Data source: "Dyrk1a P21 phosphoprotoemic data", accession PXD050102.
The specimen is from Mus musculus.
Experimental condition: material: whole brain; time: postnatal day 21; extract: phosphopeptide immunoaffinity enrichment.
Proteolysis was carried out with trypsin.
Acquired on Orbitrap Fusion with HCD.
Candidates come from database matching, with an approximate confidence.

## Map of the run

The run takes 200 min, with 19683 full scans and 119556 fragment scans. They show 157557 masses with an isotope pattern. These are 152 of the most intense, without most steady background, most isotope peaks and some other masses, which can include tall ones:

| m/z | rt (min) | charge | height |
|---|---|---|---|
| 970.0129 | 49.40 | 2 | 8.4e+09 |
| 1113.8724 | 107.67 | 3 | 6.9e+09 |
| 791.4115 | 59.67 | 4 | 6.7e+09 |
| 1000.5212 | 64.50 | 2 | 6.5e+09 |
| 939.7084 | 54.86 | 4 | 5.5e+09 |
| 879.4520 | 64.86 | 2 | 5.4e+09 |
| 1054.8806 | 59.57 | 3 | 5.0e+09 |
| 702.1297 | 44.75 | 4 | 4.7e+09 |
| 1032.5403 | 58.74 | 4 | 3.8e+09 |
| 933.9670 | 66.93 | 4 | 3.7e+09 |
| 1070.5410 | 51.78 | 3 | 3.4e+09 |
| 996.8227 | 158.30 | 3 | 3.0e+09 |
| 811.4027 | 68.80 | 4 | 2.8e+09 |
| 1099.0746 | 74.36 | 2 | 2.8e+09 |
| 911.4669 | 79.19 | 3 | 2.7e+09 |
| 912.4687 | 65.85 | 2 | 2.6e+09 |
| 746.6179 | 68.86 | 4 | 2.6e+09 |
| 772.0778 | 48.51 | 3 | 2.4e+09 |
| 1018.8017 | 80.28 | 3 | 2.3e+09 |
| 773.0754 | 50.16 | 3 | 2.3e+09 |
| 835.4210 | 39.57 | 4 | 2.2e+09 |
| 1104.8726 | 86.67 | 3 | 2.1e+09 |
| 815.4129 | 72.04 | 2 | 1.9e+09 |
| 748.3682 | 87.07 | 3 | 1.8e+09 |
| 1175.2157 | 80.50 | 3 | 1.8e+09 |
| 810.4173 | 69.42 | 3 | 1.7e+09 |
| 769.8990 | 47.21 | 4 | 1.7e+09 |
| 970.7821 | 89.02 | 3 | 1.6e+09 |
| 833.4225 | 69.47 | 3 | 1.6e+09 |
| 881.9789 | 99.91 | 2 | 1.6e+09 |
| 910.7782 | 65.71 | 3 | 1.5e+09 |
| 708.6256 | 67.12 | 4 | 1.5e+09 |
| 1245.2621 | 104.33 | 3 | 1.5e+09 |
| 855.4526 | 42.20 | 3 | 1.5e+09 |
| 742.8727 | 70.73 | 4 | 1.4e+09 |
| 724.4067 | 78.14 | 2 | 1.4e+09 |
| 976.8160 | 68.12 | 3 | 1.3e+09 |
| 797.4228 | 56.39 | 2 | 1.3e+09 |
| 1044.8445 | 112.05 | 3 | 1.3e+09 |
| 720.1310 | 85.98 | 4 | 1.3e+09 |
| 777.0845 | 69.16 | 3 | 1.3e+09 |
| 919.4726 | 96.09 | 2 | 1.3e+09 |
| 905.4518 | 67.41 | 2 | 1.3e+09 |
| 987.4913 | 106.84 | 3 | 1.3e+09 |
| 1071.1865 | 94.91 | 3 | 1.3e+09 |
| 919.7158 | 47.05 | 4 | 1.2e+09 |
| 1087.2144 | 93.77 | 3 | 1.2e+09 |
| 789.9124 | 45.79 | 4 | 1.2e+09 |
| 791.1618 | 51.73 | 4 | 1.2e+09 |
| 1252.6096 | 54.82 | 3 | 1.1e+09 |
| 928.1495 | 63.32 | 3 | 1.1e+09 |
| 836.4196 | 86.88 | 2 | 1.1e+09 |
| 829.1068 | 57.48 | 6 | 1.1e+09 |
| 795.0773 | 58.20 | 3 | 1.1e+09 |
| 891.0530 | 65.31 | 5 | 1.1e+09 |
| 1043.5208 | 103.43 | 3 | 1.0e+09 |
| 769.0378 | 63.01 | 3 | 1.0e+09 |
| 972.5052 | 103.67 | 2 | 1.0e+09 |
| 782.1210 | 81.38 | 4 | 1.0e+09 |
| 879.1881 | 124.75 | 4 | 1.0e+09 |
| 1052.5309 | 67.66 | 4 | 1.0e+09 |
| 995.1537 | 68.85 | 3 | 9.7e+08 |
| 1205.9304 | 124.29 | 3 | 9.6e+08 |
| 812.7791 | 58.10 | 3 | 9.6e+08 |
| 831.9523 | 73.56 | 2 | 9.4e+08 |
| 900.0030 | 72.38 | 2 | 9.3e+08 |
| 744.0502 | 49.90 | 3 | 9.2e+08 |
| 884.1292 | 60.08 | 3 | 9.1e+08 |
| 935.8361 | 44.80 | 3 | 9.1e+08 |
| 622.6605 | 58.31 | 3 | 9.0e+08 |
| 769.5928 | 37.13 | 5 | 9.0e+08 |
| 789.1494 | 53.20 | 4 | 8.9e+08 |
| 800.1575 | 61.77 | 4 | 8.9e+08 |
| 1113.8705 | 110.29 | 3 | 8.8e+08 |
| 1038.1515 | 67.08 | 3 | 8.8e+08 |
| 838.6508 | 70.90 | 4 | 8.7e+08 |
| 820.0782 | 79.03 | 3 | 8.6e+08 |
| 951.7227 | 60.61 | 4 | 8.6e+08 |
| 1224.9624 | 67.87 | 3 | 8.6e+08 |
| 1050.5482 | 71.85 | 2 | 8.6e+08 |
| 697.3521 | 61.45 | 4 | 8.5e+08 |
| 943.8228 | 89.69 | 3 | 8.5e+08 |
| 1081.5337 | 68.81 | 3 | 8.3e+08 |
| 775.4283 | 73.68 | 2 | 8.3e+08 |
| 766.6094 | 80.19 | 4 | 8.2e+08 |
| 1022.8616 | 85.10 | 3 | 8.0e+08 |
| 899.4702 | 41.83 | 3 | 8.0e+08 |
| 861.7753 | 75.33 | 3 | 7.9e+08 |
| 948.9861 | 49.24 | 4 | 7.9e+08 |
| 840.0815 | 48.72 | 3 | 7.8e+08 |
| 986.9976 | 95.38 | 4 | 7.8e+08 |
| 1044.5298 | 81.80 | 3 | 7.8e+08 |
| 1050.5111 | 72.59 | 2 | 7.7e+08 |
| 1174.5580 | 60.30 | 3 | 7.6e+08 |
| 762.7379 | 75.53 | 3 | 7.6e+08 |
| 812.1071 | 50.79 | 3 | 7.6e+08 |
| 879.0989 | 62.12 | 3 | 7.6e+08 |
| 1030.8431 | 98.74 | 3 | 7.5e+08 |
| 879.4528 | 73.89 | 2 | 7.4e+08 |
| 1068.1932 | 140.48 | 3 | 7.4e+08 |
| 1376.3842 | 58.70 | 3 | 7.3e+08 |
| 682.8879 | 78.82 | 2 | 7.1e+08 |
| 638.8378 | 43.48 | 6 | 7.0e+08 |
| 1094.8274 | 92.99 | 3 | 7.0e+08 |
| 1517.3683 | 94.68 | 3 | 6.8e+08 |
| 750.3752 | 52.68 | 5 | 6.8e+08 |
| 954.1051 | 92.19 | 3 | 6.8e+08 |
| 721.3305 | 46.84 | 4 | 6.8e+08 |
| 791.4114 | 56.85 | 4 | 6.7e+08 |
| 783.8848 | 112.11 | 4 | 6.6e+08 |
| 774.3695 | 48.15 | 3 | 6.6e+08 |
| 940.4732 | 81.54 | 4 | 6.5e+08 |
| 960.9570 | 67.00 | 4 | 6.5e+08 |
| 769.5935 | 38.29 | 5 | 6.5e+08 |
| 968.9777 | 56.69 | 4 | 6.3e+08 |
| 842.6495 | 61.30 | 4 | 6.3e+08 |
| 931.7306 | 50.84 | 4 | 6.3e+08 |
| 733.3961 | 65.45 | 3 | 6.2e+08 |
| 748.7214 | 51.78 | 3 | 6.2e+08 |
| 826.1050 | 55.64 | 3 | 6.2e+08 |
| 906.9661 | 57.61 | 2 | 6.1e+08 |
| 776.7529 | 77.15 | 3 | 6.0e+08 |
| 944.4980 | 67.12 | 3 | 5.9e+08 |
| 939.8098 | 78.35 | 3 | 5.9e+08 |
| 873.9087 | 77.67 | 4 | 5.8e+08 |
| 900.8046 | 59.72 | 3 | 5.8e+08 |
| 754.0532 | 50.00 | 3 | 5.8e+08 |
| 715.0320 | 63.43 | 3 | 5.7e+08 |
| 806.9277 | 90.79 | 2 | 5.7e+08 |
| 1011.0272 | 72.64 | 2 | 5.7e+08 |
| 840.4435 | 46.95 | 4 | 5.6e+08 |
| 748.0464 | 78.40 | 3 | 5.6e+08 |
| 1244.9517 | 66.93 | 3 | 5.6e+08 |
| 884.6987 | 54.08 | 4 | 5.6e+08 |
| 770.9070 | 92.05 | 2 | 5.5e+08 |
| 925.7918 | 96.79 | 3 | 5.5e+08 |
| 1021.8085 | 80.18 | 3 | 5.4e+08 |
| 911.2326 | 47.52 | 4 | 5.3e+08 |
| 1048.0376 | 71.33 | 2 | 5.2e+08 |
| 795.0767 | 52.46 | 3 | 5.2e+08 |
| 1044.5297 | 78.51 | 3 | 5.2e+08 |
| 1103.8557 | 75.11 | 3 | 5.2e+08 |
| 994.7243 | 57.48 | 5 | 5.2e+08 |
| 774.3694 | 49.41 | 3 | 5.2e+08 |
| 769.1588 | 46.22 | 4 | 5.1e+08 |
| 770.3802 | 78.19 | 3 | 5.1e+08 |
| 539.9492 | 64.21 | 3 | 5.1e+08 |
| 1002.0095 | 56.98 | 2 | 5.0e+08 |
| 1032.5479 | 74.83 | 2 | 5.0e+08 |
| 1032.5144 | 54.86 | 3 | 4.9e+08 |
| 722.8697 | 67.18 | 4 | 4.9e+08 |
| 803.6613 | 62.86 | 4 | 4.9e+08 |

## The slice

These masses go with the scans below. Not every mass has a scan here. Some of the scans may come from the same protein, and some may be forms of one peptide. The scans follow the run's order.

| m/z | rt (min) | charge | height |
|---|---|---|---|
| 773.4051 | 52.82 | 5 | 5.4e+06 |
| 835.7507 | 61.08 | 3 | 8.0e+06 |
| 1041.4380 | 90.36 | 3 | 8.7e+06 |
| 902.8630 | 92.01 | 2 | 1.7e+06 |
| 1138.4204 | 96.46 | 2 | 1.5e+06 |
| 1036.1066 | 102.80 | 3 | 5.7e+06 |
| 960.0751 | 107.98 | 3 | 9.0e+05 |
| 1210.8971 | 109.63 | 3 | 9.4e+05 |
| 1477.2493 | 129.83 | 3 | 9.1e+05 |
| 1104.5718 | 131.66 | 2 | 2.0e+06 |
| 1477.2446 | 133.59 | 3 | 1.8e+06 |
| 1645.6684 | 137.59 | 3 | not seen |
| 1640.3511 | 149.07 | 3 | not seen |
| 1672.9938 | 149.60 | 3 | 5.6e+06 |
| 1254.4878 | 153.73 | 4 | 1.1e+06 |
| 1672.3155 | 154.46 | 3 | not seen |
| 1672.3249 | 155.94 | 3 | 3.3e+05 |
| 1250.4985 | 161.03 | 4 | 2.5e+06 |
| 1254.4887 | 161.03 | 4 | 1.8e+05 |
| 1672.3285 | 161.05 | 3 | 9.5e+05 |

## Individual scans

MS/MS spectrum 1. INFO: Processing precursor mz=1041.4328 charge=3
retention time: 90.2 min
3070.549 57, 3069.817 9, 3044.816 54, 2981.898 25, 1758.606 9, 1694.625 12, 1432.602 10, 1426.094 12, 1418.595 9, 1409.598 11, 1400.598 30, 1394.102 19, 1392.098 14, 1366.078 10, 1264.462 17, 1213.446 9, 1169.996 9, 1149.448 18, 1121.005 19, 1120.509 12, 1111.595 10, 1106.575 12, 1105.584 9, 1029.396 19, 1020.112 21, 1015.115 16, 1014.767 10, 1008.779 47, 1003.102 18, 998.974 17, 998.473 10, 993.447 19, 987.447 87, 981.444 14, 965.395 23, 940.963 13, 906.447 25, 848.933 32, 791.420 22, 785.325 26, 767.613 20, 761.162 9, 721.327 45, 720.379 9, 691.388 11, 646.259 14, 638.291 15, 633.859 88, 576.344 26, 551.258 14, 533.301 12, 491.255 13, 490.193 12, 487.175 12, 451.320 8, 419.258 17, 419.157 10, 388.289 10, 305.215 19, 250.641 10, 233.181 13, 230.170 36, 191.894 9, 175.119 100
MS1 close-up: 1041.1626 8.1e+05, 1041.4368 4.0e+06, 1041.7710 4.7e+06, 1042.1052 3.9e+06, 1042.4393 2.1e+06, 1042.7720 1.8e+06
Top candidate: (+304.21)-NNWK(+304.21)DWEDDS(+79.97)DEDM(+15.99)SNFDR (99%)
Source protein: Prostaglandin E synthase 3 (Ptges3, Q9R0Q7)
Explained peaks: {"y1": 175.119, "y4": 551.258, "y5": 638.291, "y6": 785.325, "y8": 1029.396, "b1": 419.258, "b2": 533.301, "b4^2": 576.344, "b5^2": 633.859, "b7^2": 791.420, "b8^2": 848.933, "b9^2": 906.447, "y6-CH4SO": 721.327, "y8-CH4SO": 965.395, "y10-H3PO4": 1213.446, "y14-H3PO4": 1758.606, "b10-H3PO4^2": 940.963, "b11-H3PO4^2": 998.473, "b13-H3PO4^2": 1120.509, "a3": 691.388, "precursor-H3PO4^3": 1008.779, "precursor-CH4SO^3": 1020.112, "whole tag": 305.215, "b11-H3PO4^2 13C": 998.974, "b13-H3PO4^2 13C": 1121.005}

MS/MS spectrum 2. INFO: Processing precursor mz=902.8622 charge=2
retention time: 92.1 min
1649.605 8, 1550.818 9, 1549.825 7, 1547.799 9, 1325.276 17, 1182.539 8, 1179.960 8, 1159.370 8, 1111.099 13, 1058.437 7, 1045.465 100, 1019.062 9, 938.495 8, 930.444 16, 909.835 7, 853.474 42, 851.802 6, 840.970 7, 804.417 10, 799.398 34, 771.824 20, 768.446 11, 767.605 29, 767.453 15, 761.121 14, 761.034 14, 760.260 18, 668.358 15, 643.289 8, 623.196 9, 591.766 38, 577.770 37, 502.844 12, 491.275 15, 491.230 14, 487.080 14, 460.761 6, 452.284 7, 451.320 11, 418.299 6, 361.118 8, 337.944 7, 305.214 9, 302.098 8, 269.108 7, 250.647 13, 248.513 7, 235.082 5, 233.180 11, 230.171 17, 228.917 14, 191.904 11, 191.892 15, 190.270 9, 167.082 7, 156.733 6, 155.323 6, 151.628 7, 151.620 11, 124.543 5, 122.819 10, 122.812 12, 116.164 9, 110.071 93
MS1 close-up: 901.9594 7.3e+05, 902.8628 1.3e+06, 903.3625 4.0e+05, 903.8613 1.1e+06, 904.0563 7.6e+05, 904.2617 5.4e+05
Top candidate: (+304.21)-FSEMMDHMGGDED (99%)
Source protein: Prostaglandin E synthase 3 (Ptges3, Q9R0Q7)
Explained peaks: {"y6": 623.196, "y7": 760.260, "b1": 452.284, "b3": 668.358, "b4": 799.398, "b5": 930.444, "b6": 1045.465, "b7": 1182.539, "b7^2": 591.766, "b11^2": 771.824, "int GDE": 302.098, "int MGGD": 361.118, "imm(H)": 110.071, "whole tag": 305.214}

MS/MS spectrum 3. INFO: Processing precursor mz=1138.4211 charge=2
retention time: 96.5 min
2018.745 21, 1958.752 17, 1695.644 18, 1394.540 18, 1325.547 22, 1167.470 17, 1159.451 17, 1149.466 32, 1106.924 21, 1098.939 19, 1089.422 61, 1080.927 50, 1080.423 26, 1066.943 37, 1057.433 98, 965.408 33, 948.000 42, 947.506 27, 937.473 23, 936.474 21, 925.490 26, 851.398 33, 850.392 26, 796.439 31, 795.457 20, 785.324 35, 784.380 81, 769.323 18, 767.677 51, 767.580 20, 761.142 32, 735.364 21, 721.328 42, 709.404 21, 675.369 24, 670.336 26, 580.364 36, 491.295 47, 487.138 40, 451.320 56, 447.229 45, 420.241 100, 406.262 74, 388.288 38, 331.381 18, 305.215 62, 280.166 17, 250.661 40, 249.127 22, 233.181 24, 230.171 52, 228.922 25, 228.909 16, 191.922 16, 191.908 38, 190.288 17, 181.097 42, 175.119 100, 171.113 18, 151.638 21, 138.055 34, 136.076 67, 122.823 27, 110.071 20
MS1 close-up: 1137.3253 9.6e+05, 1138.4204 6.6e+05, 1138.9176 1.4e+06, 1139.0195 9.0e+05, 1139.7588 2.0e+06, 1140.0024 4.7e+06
Top candidate: (+304.21)-DWEDDS(+79.97)DEDM(+15.99)SNFDR (90%) or (+304.21)-DWEDDSDEDM(+15.99)S(+79.97)NFDR (5%)
The doubt is over which residue is modified.
Source protein: Prostaglandin E synthase 3 (Ptges3, Q9R0Q7)
Explained peaks (top candidate): {"y1": 175.119, "y6": 785.324, "b1": 420.241, "b3": 735.364, "b4": 850.392, "y6-CH4SO": 721.328, "y9-CH4SO": 1080.423, "b7-H3PO4": 1149.466, "precursor-H3PO4^2": 1089.422, "whole tag": 305.215}

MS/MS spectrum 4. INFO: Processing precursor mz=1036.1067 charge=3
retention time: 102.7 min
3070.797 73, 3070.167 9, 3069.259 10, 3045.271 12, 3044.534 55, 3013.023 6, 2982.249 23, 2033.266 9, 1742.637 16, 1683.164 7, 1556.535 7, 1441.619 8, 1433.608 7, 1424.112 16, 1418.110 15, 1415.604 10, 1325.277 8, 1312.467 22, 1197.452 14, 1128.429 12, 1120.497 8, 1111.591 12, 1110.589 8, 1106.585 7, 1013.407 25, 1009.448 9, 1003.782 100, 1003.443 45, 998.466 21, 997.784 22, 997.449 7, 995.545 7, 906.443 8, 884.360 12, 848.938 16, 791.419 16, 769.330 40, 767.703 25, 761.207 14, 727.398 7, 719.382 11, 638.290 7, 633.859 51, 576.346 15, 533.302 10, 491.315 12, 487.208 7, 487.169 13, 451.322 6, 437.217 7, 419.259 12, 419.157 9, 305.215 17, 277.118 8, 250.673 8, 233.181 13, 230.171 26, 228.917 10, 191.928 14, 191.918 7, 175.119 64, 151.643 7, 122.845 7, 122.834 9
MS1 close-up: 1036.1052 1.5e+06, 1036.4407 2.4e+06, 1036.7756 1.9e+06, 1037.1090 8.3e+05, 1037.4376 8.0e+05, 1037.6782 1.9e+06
Compared with scan 1, this peptide measures about 15.98 Da lighter. Recurring here: scan 1's b2, b4^2, b5^2, b7^2, b8^2, b9^2, y1 and y5. Moved by the same mass: that scan's y6 to 769.330, y8 to 1013.407.
Top candidate: (+304.21)-NNWK(+304.21)DWEDDS(+79.97)DEDMSNFDR (99%)
Source protein: Prostaglandin E synthase 3 (Ptges3, Q9R0Q7)
Explained peaks: {"y1": 175.119, "y3": 437.217, "y5": 638.290, "y6": 769.330, "y7": 884.360, "y8": 1013.407, "y9": 1128.429, "b1": 419.259, "b2": 533.302, "b3": 719.382, "b4^2": 576.346, "b5^2": 633.859, "b7^2": 791.419, "b8^2": 848.938, "b9^2": 906.443, "y10-H3PO4": 1197.452, "y11-H3PO4": 1312.467, "y13-H3PO4": 1556.535, "y14-H3PO4": 1742.637, "b11-H3PO4^2": 998.466, "b13-H3PO4^2": 1120.497, "precursor-H3PO4^3": 1003.443, "whole tag": 305.215, "precursor-H3PO4^3 13C": 1003.782}

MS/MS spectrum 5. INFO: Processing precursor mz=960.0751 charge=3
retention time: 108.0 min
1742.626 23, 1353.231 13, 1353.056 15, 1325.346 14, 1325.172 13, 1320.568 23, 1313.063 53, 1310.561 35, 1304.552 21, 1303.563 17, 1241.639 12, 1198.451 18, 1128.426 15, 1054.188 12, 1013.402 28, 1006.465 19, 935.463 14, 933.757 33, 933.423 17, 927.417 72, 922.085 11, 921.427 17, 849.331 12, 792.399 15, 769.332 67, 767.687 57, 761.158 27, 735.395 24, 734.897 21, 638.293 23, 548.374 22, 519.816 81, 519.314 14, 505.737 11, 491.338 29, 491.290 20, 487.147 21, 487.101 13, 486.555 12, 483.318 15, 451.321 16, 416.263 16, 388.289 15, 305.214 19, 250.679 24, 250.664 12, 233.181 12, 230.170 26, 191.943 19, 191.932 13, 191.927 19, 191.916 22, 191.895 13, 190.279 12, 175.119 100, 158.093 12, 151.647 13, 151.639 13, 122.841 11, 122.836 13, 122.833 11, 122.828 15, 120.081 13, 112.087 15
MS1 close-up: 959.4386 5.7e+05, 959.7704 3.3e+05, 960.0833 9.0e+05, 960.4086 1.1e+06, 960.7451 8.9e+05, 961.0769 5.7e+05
Compared with scan 4, this peptide measures about 228.09 Da lighter. Recurring here: scan 4's y1, y5, y6, y8 and y9. Shifted by that mass, divided by the ion's charge: that scan's b3 to 491.290 (b1 here), b5^2 to 519.816 (b3^2 here), b8^2 to 734.897 (b6^2 here), b9^2 to 792.399 (b7^2 here).
Top candidate: (+304.21)-WK(+304.21)DWEDDS(+79.97)DEDMSNFDR (99%)
Source protein: Prostaglandin E synthase 3 (Ptges3, Q9R0Q7)
Explained peaks: {"y1": 175.119, "y5": 638.293, "y6": 769.332, "y8": 1013.402, "y9": 1128.426, "b1": 491.290, "b3^2": 519.816, "b6^2": 734.897, "b7^2": 792.399, "b9^2": 933.423, "y1-NH3": 158.093, "y14-H3PO4": 1742.626, "b11-H3PO4^2": 1006.465, "b16-H3PO4^2": 1303.563, "precursor-H3PO4^3": 927.417, "imm(R-NH3)": 112.087, "imm(F)": 120.081, "whole tag": 305.214, "b6^2 13C": 735.395}

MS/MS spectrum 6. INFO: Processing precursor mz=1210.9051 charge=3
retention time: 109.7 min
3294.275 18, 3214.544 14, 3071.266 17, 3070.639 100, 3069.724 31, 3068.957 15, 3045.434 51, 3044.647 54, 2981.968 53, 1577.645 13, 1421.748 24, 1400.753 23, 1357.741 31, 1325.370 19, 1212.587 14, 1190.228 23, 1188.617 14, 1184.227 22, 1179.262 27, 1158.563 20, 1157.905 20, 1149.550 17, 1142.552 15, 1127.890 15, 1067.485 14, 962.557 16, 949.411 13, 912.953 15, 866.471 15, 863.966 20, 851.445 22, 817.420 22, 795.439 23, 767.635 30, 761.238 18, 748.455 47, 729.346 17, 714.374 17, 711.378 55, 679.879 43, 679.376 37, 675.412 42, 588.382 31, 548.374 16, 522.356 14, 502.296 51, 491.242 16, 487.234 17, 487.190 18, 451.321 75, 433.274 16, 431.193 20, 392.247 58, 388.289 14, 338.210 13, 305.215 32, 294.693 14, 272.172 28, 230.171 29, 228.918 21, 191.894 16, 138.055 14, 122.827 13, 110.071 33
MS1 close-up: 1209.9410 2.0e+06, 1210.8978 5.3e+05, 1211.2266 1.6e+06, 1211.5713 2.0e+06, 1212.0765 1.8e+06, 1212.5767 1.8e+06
Top candidate: (+304.21)-M(+15.99)DSS(+79.97)NTQGIENPGFETTPPFQGM(+15.99)PEAK(+304.21) (25%) or (+304.21)-M(+15.99)DS(+79.97)SNTQGIENPGFETTPPFQGM(+15.99)PEAK(+304.21) (20%) or (+304.21)-M(+15.99)DSSNT(+79.97)QGIENPGFETTPPFQGM(+15.99)PEAK(+304.21) (10%)
The doubt is over which residue is modified.
Source protein: V-set immunoregulatory receptor (Vsir, A0A171EBK7), if the peptide is right
Explained peaks (top candidate): {"y1": 451.321, "y2": 522.356, "y4": 748.455, "y10": 1421.748, "y10^2": 711.378, "b11": 1577.645, "y10-CH4SO": 1357.741, "y10-CH4SO^2": 679.376, "whole tag": 305.215, "y10-CH4SO^2 13C": 679.879}

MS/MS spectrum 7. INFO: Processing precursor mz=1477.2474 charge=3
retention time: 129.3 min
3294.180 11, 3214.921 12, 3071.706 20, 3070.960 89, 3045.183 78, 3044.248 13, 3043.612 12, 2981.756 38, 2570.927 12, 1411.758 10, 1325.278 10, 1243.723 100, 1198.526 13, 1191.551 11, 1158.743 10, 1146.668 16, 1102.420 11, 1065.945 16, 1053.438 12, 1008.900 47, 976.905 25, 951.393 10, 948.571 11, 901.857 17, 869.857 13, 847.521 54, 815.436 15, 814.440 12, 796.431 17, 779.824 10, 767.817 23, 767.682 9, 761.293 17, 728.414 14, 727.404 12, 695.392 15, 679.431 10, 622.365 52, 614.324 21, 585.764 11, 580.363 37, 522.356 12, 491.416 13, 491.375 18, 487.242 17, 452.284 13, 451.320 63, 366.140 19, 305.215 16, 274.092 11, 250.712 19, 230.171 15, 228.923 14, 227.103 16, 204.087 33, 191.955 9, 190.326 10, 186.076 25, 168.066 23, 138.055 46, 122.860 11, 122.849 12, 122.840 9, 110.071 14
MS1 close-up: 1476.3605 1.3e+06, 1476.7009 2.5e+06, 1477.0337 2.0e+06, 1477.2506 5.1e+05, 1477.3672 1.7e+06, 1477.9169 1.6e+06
Top candidate: (+304.21)-FSEMM(+15.99)DHMGGDEDVDLPEVDGADDDS(+79.97)QDS(+79.97)DDEK(+304.21) (45%) or (+304.21)-FSEM(+15.99)MDHMGGDEDVDLPEVDGADDDS(+79.97)QDS(+79.97)DDEK(+304.21) (45%)
The doubt is over which residue is modified.
Source protein: Prostaglandin E synthase 3 (Ptges3, Q9R0Q7)
Explained peaks (top candidate): {"y1": 451.320, "y2": 580.363, "y3": 695.392, "b1": 452.284, "b7": 1198.526, "b11^2": 779.824, "b13^2": 901.857, "b14^2": 951.393, "b15^2": 1008.900, "imm(H)": 110.071, "whole tag": 305.215}

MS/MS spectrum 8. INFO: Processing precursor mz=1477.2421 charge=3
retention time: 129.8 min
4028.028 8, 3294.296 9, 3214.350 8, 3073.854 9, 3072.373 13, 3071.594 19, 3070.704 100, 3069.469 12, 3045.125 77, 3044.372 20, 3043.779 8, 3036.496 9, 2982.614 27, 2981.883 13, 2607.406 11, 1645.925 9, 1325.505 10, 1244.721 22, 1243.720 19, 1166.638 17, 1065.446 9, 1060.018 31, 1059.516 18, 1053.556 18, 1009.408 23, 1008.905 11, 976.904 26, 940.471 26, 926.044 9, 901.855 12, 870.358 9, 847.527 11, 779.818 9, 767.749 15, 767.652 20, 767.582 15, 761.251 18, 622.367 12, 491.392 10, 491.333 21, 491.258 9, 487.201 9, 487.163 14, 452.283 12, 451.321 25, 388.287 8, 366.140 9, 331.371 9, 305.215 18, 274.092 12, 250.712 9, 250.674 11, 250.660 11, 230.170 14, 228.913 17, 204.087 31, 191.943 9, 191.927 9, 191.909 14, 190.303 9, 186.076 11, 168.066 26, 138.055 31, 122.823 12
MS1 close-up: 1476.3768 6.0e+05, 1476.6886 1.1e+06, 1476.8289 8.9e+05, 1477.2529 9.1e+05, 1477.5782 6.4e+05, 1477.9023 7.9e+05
Top candidate: (+304.21)-FSEMM(+15.99)DHMGGDEDVDLPEVDGADDDS(+79.97)QDS(+79.97)DDEK(+304.21) (25%) or (+304.21)-FSEM(+15.99)MDHMGGDEDVDLPEVDGADDDS(+79.97)QDS(+79.97)DDEK(+304.21) (20%) or (+304.21)-FSEMMDHM(+15.99)GGDEDVDLPEVDGADDDS(+79.97)QDS(+79.97)DDEK(+304.21) (15%)
The doubt is over which residue is modified.
Source protein: Prostaglandin E synthase 3 (Ptges3, Q9R0Q7), if the peptide is right
Explained peaks (top candidate): {"y1": 451.321, "b1": 452.283, "b11^2": 779.818, "b13^2": 901.855, "b15^2": 1008.905, "b16^2": 1065.446, "whole tag": 305.215, "b15^2 13C": 1009.408}

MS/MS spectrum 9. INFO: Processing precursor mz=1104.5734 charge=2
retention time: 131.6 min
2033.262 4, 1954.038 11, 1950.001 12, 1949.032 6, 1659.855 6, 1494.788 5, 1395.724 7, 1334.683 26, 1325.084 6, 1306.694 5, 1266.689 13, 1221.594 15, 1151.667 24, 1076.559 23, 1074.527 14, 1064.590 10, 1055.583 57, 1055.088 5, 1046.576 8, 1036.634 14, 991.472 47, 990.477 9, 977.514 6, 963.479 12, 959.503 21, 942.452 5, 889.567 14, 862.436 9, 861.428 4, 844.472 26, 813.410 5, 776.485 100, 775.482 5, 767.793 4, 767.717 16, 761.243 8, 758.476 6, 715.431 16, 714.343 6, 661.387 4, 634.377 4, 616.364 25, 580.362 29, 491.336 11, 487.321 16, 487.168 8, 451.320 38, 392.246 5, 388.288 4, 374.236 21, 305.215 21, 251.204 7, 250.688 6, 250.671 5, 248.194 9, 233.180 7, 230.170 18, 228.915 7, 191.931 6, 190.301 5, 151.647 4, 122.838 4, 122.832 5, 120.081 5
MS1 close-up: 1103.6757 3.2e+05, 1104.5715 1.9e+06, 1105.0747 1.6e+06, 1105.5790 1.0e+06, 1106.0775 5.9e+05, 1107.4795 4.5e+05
Top candidate: (+304.21)-S(+79.97)IEVENDFLPVEK(+304.21) picked at isotope +1 (90%)
Source protein: SH3 domain-containing kinase-binding protein 1 (Sh3kbp1, Q8R550)
Explained peaks: {"y1": 451.320, "y2": 580.362, "y4": 776.485, "y5": 889.567, "y6": 1036.634, "y7": 1151.667, "b3": 714.343, "b4": 813.410, "b5": 942.452, "y4-H2O": 758.476, "b2-H3PO4": 487.321, "b3-H3PO4": 616.364, "b4-H3PO4": 715.431, "b5-H3PO4": 844.472, "precursor-H3PO4^2": 1055.088, "imm(F)": 120.081, "whole tag": 305.215, "precursor-H3PO4^2 13C": 1055.583}

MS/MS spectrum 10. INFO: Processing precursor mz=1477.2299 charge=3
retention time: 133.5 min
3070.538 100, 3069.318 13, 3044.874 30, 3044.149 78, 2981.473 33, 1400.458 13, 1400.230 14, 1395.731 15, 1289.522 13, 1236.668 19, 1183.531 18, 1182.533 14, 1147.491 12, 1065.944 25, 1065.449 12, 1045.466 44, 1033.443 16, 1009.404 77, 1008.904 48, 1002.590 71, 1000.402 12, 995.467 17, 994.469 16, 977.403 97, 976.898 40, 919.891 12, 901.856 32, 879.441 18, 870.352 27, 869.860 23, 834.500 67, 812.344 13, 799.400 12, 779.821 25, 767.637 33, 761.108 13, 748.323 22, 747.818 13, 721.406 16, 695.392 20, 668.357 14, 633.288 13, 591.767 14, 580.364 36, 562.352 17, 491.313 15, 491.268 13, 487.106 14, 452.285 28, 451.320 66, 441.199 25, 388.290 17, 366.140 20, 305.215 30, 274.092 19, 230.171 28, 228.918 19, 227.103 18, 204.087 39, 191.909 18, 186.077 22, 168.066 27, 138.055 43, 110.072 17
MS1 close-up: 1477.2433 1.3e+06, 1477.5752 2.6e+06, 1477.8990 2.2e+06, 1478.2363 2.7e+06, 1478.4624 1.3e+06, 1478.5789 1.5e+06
Relative to scan 2, the neutral mass is about 2624.96 Da heavier. Recurring here: scan 2's b1, b3, b4, b6, b7 and b7^2.
Top candidate: (+304.21)-FSEMMDHM(+15.99)GGDEDVDLPEVDGADDDS(+79.97)QDS(+79.97)DDEK(+304.21) (99%)
Source protein: Prostaglandin E synthase 3 (Ptges3, Q9R0Q7)
Explained peaks: {"y1": 451.320, "y2": 580.364, "y3": 695.392, "y24": 3044.149, "b1": 452.285, "b3": 668.357, "b4": 799.400, "b6": 1045.466, "b7": 1182.533, "b7^2": 591.767, "b11^2": 779.821, "b13^2": 901.856, "b15^2": 1008.904, "b16^2": 1065.449, "y2-H2O": 562.352, "y5-H3PO4": 879.441, "y6-H3PO4": 994.469, "y8-H3PO4": 1289.522, "int PEVD": 441.199, "imm(H)": 110.072, "whole tag": 305.215, "y6-H3PO4 13C": 995.467, "b15^2 13C": 1009.404, "b16^2 13C": 1065.944, "b7 13C": 1183.531}

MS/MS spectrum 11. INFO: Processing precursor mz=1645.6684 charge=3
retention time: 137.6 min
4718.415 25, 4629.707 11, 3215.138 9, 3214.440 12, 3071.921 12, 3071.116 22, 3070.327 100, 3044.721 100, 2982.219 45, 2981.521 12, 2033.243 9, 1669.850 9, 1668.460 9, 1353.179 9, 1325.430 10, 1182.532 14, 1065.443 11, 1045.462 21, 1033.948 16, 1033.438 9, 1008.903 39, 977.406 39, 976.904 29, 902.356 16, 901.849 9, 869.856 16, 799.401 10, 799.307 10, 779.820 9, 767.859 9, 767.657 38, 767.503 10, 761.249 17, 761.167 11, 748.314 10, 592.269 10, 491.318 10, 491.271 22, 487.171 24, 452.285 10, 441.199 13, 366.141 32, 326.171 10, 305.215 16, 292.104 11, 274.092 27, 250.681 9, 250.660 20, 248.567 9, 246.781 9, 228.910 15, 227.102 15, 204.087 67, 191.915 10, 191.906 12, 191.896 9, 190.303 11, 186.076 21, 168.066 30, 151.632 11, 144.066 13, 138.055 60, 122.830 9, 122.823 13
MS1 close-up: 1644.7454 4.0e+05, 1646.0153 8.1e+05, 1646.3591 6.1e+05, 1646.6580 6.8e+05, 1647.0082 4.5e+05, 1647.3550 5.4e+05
Top candidate: (+304.21)-FSEMMDHM(+15.99)GGDEDVDLPEVDGADDDSQDS(+79.97)DDEK(+304.21)MPDLE (35%) or (+304.21)-FSEMMDHM(+15.99)GGDEDVDLPEVDGADDDS(+79.97)QDSDDEK(+304.21)MPDLE (25%)
The doubt is over which residue is modified.
Source protein: Prostaglandin E synthase 3 (Ptges3, Q9R0Q7), if the peptide is right
Explained peaks (top candidate): {"b1": 452.285, "b4": 799.401, "b6": 1045.462, "b7": 1182.532, "b11^2": 779.820, "b13^2": 901.849, "b15^2": 1008.903, "b16^2": 1065.443, "whole tag": 305.215, "b13^2 13C": 902.356}

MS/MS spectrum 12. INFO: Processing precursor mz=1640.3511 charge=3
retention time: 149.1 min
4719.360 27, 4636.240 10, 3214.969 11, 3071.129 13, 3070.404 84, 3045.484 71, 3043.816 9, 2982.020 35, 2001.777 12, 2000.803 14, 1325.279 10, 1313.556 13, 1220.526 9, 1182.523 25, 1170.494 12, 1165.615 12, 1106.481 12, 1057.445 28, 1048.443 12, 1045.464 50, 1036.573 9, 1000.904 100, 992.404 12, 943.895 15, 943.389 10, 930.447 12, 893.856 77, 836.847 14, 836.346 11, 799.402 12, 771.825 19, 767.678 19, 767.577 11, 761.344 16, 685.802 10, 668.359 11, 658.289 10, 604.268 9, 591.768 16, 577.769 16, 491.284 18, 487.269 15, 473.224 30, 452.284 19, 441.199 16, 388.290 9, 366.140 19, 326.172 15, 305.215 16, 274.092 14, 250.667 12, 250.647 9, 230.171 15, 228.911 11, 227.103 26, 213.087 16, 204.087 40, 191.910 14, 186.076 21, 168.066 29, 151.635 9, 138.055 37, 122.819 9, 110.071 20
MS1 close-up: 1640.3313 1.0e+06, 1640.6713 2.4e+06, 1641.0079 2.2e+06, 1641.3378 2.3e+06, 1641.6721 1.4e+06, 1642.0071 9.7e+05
Against scan 10, this peptide measures about 489.36 Da heavier. Recurring here: scan 10's b1, b3, b4, b6, b7 and b7^2.
Top candidate: (+304.21)-FSEMMDHMGGDEDVDLPEVDGADDDSQDS(+79.97)DDEK(+304.21)MPDLE (50%) or (+304.21)-FSEMMDHMGGDEDVDLPEVDGADDDS(+79.97)QDSDDEK(+304.21)MPDLE (40%)
The doubt is over which residue is modified.
Source protein: Prostaglandin E synthase 3 (Ptges3, Q9R0Q7)
Explained peaks (top candidate): {"y4": 473.224, "y5": 604.268, "y6": 1036.573, "y7": 1165.615, "b1": 452.284, "b3": 668.359, "b4": 799.402, "b5": 930.447, "b6": 1045.464, "b7": 1182.523, "b7^2": 591.768, "b8": 1313.556, "b9^2": 685.802, "b11^2": 771.825, "b12^2": 836.346, "b13^2": 893.856, "b14^2": 943.389, "b15": 2000.803, "b15^2": 1000.904, "b16^2": 1057.445, "b18^2": 1170.494, "b16-H2O^2": 1048.443, "int PD": 213.087, "int PE": 227.103, "int DLP": 326.172, "int PEVD": 441.199, "imm(H)": 110.071, "whole tag": 305.215, "b12^2 13C": 836.847, "b14^2 13C": 943.895}

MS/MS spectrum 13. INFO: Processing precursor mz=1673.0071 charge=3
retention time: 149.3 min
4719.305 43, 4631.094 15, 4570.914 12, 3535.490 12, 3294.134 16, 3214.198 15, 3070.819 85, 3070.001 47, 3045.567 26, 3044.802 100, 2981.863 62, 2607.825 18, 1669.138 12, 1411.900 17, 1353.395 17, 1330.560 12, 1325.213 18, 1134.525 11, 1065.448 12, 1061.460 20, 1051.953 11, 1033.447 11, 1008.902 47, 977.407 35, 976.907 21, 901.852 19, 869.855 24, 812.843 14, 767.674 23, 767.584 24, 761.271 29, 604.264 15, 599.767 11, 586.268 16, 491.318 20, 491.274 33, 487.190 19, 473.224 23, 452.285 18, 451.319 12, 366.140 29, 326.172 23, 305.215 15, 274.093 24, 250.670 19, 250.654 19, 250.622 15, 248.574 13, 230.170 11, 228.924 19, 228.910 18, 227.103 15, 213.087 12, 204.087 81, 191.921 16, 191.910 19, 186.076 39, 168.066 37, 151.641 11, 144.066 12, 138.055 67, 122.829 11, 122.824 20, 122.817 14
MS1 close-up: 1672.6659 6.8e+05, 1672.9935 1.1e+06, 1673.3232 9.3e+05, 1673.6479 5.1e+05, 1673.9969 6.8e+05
Top candidate: (+304.21)-FSEM(+15.99)MDHMGGDEDVDLPEVDGADDDS(+79.97)QDS(+79.97)DDEK(+304.21)MPDLE picked at isotope +2 (30%) or (+304.21)-FSEMM(+15.99)DHMGGDEDVDLPEVDGADDDS(+79.97)QDS(+79.97)DDEK(+304.21)MPDLE picked at isotope +2 (25%)
The doubt is over which residue is modified.
Source protein: Prostaglandin E synthase 3 (Ptges3, Q9R0Q7), if the peptide is right
Explained peaks (top candidate): {"y4": 473.224, "y5": 604.264, "b1": 452.285, "b6": 1061.460, "b7^2": 599.767, "b13^2": 901.852, "b15^2": 1008.902, "b16^2": 1065.448, "b7-CH4SO": 1134.525, "whole tag": 305.215}

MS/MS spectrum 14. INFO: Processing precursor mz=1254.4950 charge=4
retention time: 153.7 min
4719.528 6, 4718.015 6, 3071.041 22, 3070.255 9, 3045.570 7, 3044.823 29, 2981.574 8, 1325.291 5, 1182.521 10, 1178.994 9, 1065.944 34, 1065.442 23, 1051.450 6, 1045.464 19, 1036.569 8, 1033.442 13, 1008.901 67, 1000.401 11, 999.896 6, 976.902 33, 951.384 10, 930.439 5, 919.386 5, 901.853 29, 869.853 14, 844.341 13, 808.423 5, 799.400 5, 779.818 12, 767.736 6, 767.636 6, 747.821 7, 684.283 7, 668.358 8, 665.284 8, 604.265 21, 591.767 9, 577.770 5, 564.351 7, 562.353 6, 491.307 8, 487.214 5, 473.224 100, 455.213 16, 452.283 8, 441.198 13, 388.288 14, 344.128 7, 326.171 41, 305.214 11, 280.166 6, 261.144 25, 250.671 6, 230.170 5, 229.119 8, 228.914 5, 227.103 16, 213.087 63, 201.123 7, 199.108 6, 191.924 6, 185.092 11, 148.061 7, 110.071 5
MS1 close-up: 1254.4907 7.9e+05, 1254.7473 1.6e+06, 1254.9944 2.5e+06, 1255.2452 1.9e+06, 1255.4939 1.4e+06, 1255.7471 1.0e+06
Relative to scan 10, the neutral mass is about 585.28 Da heavier. The peaks in common include scan 10's b4, b6, b7, b7^2, b11^2, b13^2, b15^2 and b16^2.
Top candidate: (+304.21)-FSEMMDHM(+15.99)GGDEDVDLPEVDGADDDS(+79.97)QDS(+79.97)DDEK(+304.21)MPDLE (90%)
Source protein: Prostaglandin E synthase 3 (Ptges3, Q9R0Q7)
Explained peaks: {"y1": 148.061, "y2": 261.144, "y4": 473.224, "y5": 604.265, "y6": 1036.569, "b1": 452.283, "b3": 668.358, "b4": 799.400, "b5": 930.439, "b6": 1045.464, "b7": 1182.521, "b7^2": 591.767, "b8^2": 665.284, "b11^2": 779.818, "b12^2": 844.341, "b13^2": 901.853, "b14^2": 951.384, "b15^2": 1008.901, "b16^2": 1065.442, "y4-H2O": 455.213, "b15-H2O^2": 999.896, "int PD-CO": 185.092, "int PE-CO": 199.108, "int DL-CO": 201.123, "int PD": 213.087, "int PE": 227.103, "int DL": 229.119, "int DLP": 326.171, "int MPD": 344.128, "int PEVD": 441.198, "int EK(+304.21)": 562.353, "int K(+304.21)M": 564.351, "int DEK(+304.21)M": 808.423, "imm(H)": 110.071, "whole tag": 305.214, "b15-H2O^2 13C": 1000.401, "b16^2 13C": 1065.944}

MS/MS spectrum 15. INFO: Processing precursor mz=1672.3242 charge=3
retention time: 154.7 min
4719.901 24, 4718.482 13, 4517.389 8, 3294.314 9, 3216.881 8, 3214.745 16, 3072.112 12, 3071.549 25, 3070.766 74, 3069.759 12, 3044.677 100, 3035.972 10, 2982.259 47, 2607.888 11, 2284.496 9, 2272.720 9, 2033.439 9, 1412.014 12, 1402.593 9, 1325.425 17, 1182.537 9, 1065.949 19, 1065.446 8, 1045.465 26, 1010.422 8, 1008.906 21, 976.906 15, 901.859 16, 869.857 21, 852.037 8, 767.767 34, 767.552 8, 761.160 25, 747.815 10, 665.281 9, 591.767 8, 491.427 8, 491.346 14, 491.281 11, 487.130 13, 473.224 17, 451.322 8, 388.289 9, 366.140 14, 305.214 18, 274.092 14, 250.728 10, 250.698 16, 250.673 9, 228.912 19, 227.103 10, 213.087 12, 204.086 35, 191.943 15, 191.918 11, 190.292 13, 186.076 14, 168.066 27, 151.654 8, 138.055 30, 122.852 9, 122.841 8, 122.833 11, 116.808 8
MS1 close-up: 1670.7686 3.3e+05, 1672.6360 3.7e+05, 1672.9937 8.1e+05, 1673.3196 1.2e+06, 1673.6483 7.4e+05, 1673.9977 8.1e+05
The same neutral mass as scan 14, in a different charge state. Recurring here: that scan's b6, b7, b7^2, b8^2, b13^2, b15^2, b16^2 and y4.
Top candidate: (+304.21)-FSEMMDHM(+15.99)GGDEDVDLPEVDGADDDS(+79.97)QDS(+79.97)DDEK(+304.21)MPDLE (60%)
Source protein: Prostaglandin E synthase 3 (Ptges3, Q9R0Q7), if the peptide is right
Explained peaks: {"y4": 473.224, "b6": 1045.465, "b7": 1182.537, "b7^2": 591.767, "b8^2": 665.281, "b13^2": 901.859, "b15^2": 1008.906, "b16^2": 1065.446, "whole tag": 305.214, "b16^2 13C": 1065.949}

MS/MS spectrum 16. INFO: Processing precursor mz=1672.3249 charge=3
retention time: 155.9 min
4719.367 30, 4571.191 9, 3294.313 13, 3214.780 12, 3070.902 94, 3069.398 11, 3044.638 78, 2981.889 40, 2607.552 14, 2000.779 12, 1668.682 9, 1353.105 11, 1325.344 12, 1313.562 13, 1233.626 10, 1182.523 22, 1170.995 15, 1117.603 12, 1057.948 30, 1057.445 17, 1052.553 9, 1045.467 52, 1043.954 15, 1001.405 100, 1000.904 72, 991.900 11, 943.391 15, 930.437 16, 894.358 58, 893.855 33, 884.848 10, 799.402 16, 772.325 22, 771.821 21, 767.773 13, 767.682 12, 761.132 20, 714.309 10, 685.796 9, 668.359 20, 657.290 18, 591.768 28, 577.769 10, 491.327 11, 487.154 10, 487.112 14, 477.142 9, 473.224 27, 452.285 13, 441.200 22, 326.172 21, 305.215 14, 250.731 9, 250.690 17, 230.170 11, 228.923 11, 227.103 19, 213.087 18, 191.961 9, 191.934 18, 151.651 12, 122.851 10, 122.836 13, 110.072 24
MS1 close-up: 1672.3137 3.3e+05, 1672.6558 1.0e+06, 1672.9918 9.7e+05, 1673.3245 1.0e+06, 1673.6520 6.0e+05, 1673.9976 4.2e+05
The same neutral mass as scan 14, at another charge, but 2 min later. A modification may sit on another residue here, which would move the fragments between the two sites. Shared peaks include that scan's b1, b3, b4, b5, b6, b7, b7^2 and y4.
Top candidate: (+304.21)-FSEMMDHMGGDEDVDLPEVDGADDDS(+79.97)QDS(+79.97)DDEK(+304.21)M(+15.99)PDLE (90%)
Source protein: Prostaglandin E synthase 3 (Ptges3, Q9R0Q7)
Explained peaks: {"y4": 473.224, "y6": 1052.553, "b1": 452.285, "b3": 668.359, "b4": 799.402, "b5": 930.437, "b6": 1045.467, "b7": 1182.523, "b7^2": 591.768, "b8": 1313.562, "b8^2": 657.290, "b9^2": 685.796, "b10^2": 714.309, "b11^2": 771.821, "b13^2": 893.855, "b14^2": 943.391, "b15^2": 1000.904, "b16^2": 1057.445, "y7-CH4SO": 1117.603, "b13-H2O^2": 884.848, "b15-H2O^2": 991.900, "int DLP": 326.172, "int PEVD": 441.200, "imm(H)": 110.072, "whole tag": 305.215, "b11^2 13C": 772.325, "b13^2 13C": 894.358, "b15^2 13C": 1001.405, "b16^2 13C": 1057.948}

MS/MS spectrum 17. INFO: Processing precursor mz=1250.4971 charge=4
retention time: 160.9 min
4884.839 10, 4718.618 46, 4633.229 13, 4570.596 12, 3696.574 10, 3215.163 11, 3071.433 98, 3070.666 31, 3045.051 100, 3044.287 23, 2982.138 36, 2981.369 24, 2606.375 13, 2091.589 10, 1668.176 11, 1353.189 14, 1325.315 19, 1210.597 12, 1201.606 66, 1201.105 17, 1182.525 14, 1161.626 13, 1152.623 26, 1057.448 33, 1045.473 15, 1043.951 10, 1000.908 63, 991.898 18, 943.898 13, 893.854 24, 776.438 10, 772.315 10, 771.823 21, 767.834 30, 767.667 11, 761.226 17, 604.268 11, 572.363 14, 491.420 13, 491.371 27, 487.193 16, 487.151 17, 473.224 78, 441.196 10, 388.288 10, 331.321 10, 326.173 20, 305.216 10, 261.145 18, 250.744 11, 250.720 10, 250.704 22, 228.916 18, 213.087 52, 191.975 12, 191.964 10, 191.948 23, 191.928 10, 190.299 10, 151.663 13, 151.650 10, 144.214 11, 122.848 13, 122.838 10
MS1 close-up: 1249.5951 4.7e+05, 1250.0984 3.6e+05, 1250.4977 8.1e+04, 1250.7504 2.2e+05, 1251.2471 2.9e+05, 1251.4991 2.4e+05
Relative to scan 14, this peptide measures about 15.99 Da lighter. The peaks in common include that scan's b6, b7, y2, y4 and y5. Moved by the same mass, divided by the ion's charge: that scan's b11^2 to 771.823, b13^2 to 893.854, b15^2 to 1000.908, b16^2 to 1057.448.
Top candidate: (+304.21)-FSEMMDHMGGDEDVDLPEVDGADDDS(+79.97)QDS(+79.97)DDEK(+304.21)MPDLE (60%)
Source protein: Prostaglandin E synthase 3 (Ptges3, Q9R0Q7), if the peptide is right
Explained peaks: {"y2": 261.145, "y4": 473.224, "y5": 604.268, "b6": 1045.473, "b7": 1182.525, "b11^2": 771.823, "b13^2": 893.854, "b15^2": 1000.908, "b16^2": 1057.448, "y23-NH3": 2982.138, "b15-H2O^2": 991.898, "int DLP": 326.173, "int PEVD": 441.196, "whole tag": 305.216}

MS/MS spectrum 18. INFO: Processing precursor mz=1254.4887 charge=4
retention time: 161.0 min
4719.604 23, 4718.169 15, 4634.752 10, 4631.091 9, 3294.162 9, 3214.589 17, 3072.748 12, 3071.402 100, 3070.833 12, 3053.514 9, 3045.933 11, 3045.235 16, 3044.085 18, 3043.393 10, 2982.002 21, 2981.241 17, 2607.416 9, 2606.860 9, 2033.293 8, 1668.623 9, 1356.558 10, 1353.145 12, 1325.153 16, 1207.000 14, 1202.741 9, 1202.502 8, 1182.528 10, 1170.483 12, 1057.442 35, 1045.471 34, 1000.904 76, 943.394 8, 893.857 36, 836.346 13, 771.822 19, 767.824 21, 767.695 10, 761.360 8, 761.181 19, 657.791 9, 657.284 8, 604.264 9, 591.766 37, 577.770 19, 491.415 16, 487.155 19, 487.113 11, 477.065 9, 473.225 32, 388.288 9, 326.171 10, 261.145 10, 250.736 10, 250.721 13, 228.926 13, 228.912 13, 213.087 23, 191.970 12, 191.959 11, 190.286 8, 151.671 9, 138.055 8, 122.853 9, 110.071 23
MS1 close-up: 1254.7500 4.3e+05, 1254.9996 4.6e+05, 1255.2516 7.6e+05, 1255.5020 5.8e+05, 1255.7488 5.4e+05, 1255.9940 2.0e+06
The same precursor as scan 14, but 7 min later. A modification may sit on another residue here, which would move the fragments between the two sites. The peaks in common include scan 14's b6, b7, b7^2, y2 and y4.
Top candidate: (+304.21)-FSEMMDHMGGDEDVDLPEVDGADDDS(+79.97)QDS(+79.97)DDEK(+304.21)M(+15.99)PDLE (90%)
Source protein: Prostaglandin E synthase 3 (Ptges3, Q9R0Q7)
Explained peaks: {"y2": 261.145, "y4": 473.225, "b6": 1045.471, "b7": 1182.528, "b7^2": 591.766, "b8^2": 657.284, "b11^2": 771.822, "b12^2": 836.346, "b13^2": 893.857, "b14^2": 943.394, "b15^2": 1000.904, "b16^2": 1057.442, "b18^2": 1170.483, "int DLP": 326.171, "imm(H)": 110.071, "b8^2 13C": 657.791}

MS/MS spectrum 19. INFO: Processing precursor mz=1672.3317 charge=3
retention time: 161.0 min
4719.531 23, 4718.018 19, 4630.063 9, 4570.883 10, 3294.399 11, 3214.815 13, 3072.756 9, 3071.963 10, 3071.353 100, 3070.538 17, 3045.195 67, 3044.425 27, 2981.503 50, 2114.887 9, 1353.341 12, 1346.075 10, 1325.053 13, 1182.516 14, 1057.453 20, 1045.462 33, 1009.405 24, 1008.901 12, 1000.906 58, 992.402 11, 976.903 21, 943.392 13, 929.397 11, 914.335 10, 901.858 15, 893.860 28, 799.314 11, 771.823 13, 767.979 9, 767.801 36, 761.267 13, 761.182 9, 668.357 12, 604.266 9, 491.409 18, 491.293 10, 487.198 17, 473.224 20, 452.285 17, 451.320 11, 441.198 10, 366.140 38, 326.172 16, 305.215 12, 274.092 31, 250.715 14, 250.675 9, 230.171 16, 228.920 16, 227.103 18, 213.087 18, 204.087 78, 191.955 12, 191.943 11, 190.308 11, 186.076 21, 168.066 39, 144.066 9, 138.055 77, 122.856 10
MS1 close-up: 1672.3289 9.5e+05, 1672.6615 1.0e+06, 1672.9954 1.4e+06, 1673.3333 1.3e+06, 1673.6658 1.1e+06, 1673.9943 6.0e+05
The same precursor as scan 16, but 5 min later. The peaks in common include that scan's b6, b7, b11^2, b13^2, b14^2, b15^2, b16^2 and y4.
Top candidate: (+304.21)-FSEMMDHMGGDEDVDLPEVDGADDDS(+79.97)QDS(+79.97)DDEK(+304.21)M(+15.99)PDLE (90%)
Source protein: Prostaglandin E synthase 3 (Ptges3, Q9R0Q7)
Explained peaks: {"y4": 473.224, "b1": 452.285, "b3": 668.357, "b6": 1045.462, "b7": 1182.516, "b11^2": 771.823, "b13^2": 893.860, "b14^2": 943.392, "b15^2": 1000.906, "b16^2": 1057.453, "whole tag": 305.215}

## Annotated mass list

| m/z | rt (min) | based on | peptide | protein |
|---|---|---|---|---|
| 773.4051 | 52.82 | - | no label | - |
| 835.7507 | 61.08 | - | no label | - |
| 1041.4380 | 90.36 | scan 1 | (+304.21)-NNWK(+304.21)DWEDDS(+79.97)DEDM(+15.99)SNFDR | Ptges3 |
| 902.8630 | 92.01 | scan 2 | (+304.21)-FSEMMDHMGGDED | Ptges3 |
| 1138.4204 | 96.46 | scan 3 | (+304.21)-DWEDDS(+79.97)DEDM(+15.99)SNFDR (site uncertain) | Ptges3 |
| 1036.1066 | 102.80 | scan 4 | (+304.21)-NNWK(+304.21)DWEDDS(+79.97)DEDMSNFDR | Ptges3 |
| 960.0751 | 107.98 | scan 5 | (+304.21)-WK(+304.21)DWEDDS(+79.97)DEDMSNFDR | Ptges3 |
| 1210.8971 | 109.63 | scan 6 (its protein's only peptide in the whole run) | (+304.21)-M(+15.99)DSS(+79.97)NTQGIENPGFETTPPFQGM(+15.99)PEAK(+304.21) (only a guess) | Vsir, if the peptide is right (rests on one peptide) |
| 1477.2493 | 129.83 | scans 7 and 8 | (+304.21)-FSEMM(+15.99)DHMGGDEDVDLPEVDGADDDS(+79.97)QDS(+79.97)DDEK(+304.21) (site uncertain) | Ptges3 |
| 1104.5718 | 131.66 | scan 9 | (+304.21)-S(+79.97)IEVENDFLPVEK(+304.21) picked at isotope +1 | Sh3kbp1 |
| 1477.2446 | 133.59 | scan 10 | (+304.21)-FSEMMDHM(+15.99)GGDEDVDLPEVDGADDDS(+79.97)QDS(+79.97)DDEK(+304.21) | Ptges3 |
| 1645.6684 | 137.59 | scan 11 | (+304.21)-FSEMMDHM(+15.99)GGDEDVDLPEVDGADDDSQDS(+79.97)DDEK(+304.21)MPDLE (only a guess) | Ptges3, if the peptide is right |
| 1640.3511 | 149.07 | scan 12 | (+304.21)-FSEMMDHMGGDEDVDLPEVDGADDDSQDS(+79.97)DDEK(+304.21)MPDLE (site uncertain) | Ptges3 |
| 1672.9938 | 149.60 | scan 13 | (+304.21)-FSEM(+15.99)MDHMGGDEDVDLPEVDGADDDS(+79.97)QDS(+79.97)DDEK(+304.21)MPDLE picked at isotope +2 (only a guess) | Ptges3, if the peptide is right |
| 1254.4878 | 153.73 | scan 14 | (+304.21)-FSEMMDHM(+15.99)GGDEDVDLPEVDGADDDS(+79.97)QDS(+79.97)DDEK(+304.21)MPDLE | Ptges3 |
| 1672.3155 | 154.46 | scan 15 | (+304.21)-FSEMMDHM(+15.99)GGDEDVDLPEVDGADDDS(+79.97)QDS(+79.97)DDEK(+304.21)MPDLE (uncertain) | Ptges3, if the peptide is right |
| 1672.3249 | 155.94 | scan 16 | (+304.21)-FSEMMDHMGGDEDVDLPEVDGADDDS(+79.97)QDS(+79.97)DDEK(+304.21)M(+15.99)PDLE | Ptges3 |
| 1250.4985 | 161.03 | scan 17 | (+304.21)-FSEMMDHMGGDEDVDLPEVDGADDDS(+79.97)QDS(+79.97)DDEK(+304.21)MPDLE (uncertain) | Ptges3, if the peptide is right |
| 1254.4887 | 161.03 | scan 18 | (+304.21)-FSEMMDHMGGDEDVDLPEVDGADDDS(+79.97)QDS(+79.97)DDEK(+304.21)M(+15.99)PDLE | Ptges3 |
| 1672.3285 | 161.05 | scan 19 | (+304.21)-FSEMMDHMGGDEDVDLPEVDGADDDS(+79.97)QDS(+79.97)DDEK(+304.21)M(+15.99)PDLE | Ptges3 |

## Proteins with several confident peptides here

- Scans 1, 2, 3, 4, 5, 7, 10, 12, 14, 16, 18 and 19: 6 peptides of Prostaglandin E synthase 3 (Ptges3, Q9R0Q7). These scans cover residues 104-160 of its 160 residues. Scans 8, 11, 13, 15 and 17 may belong here too.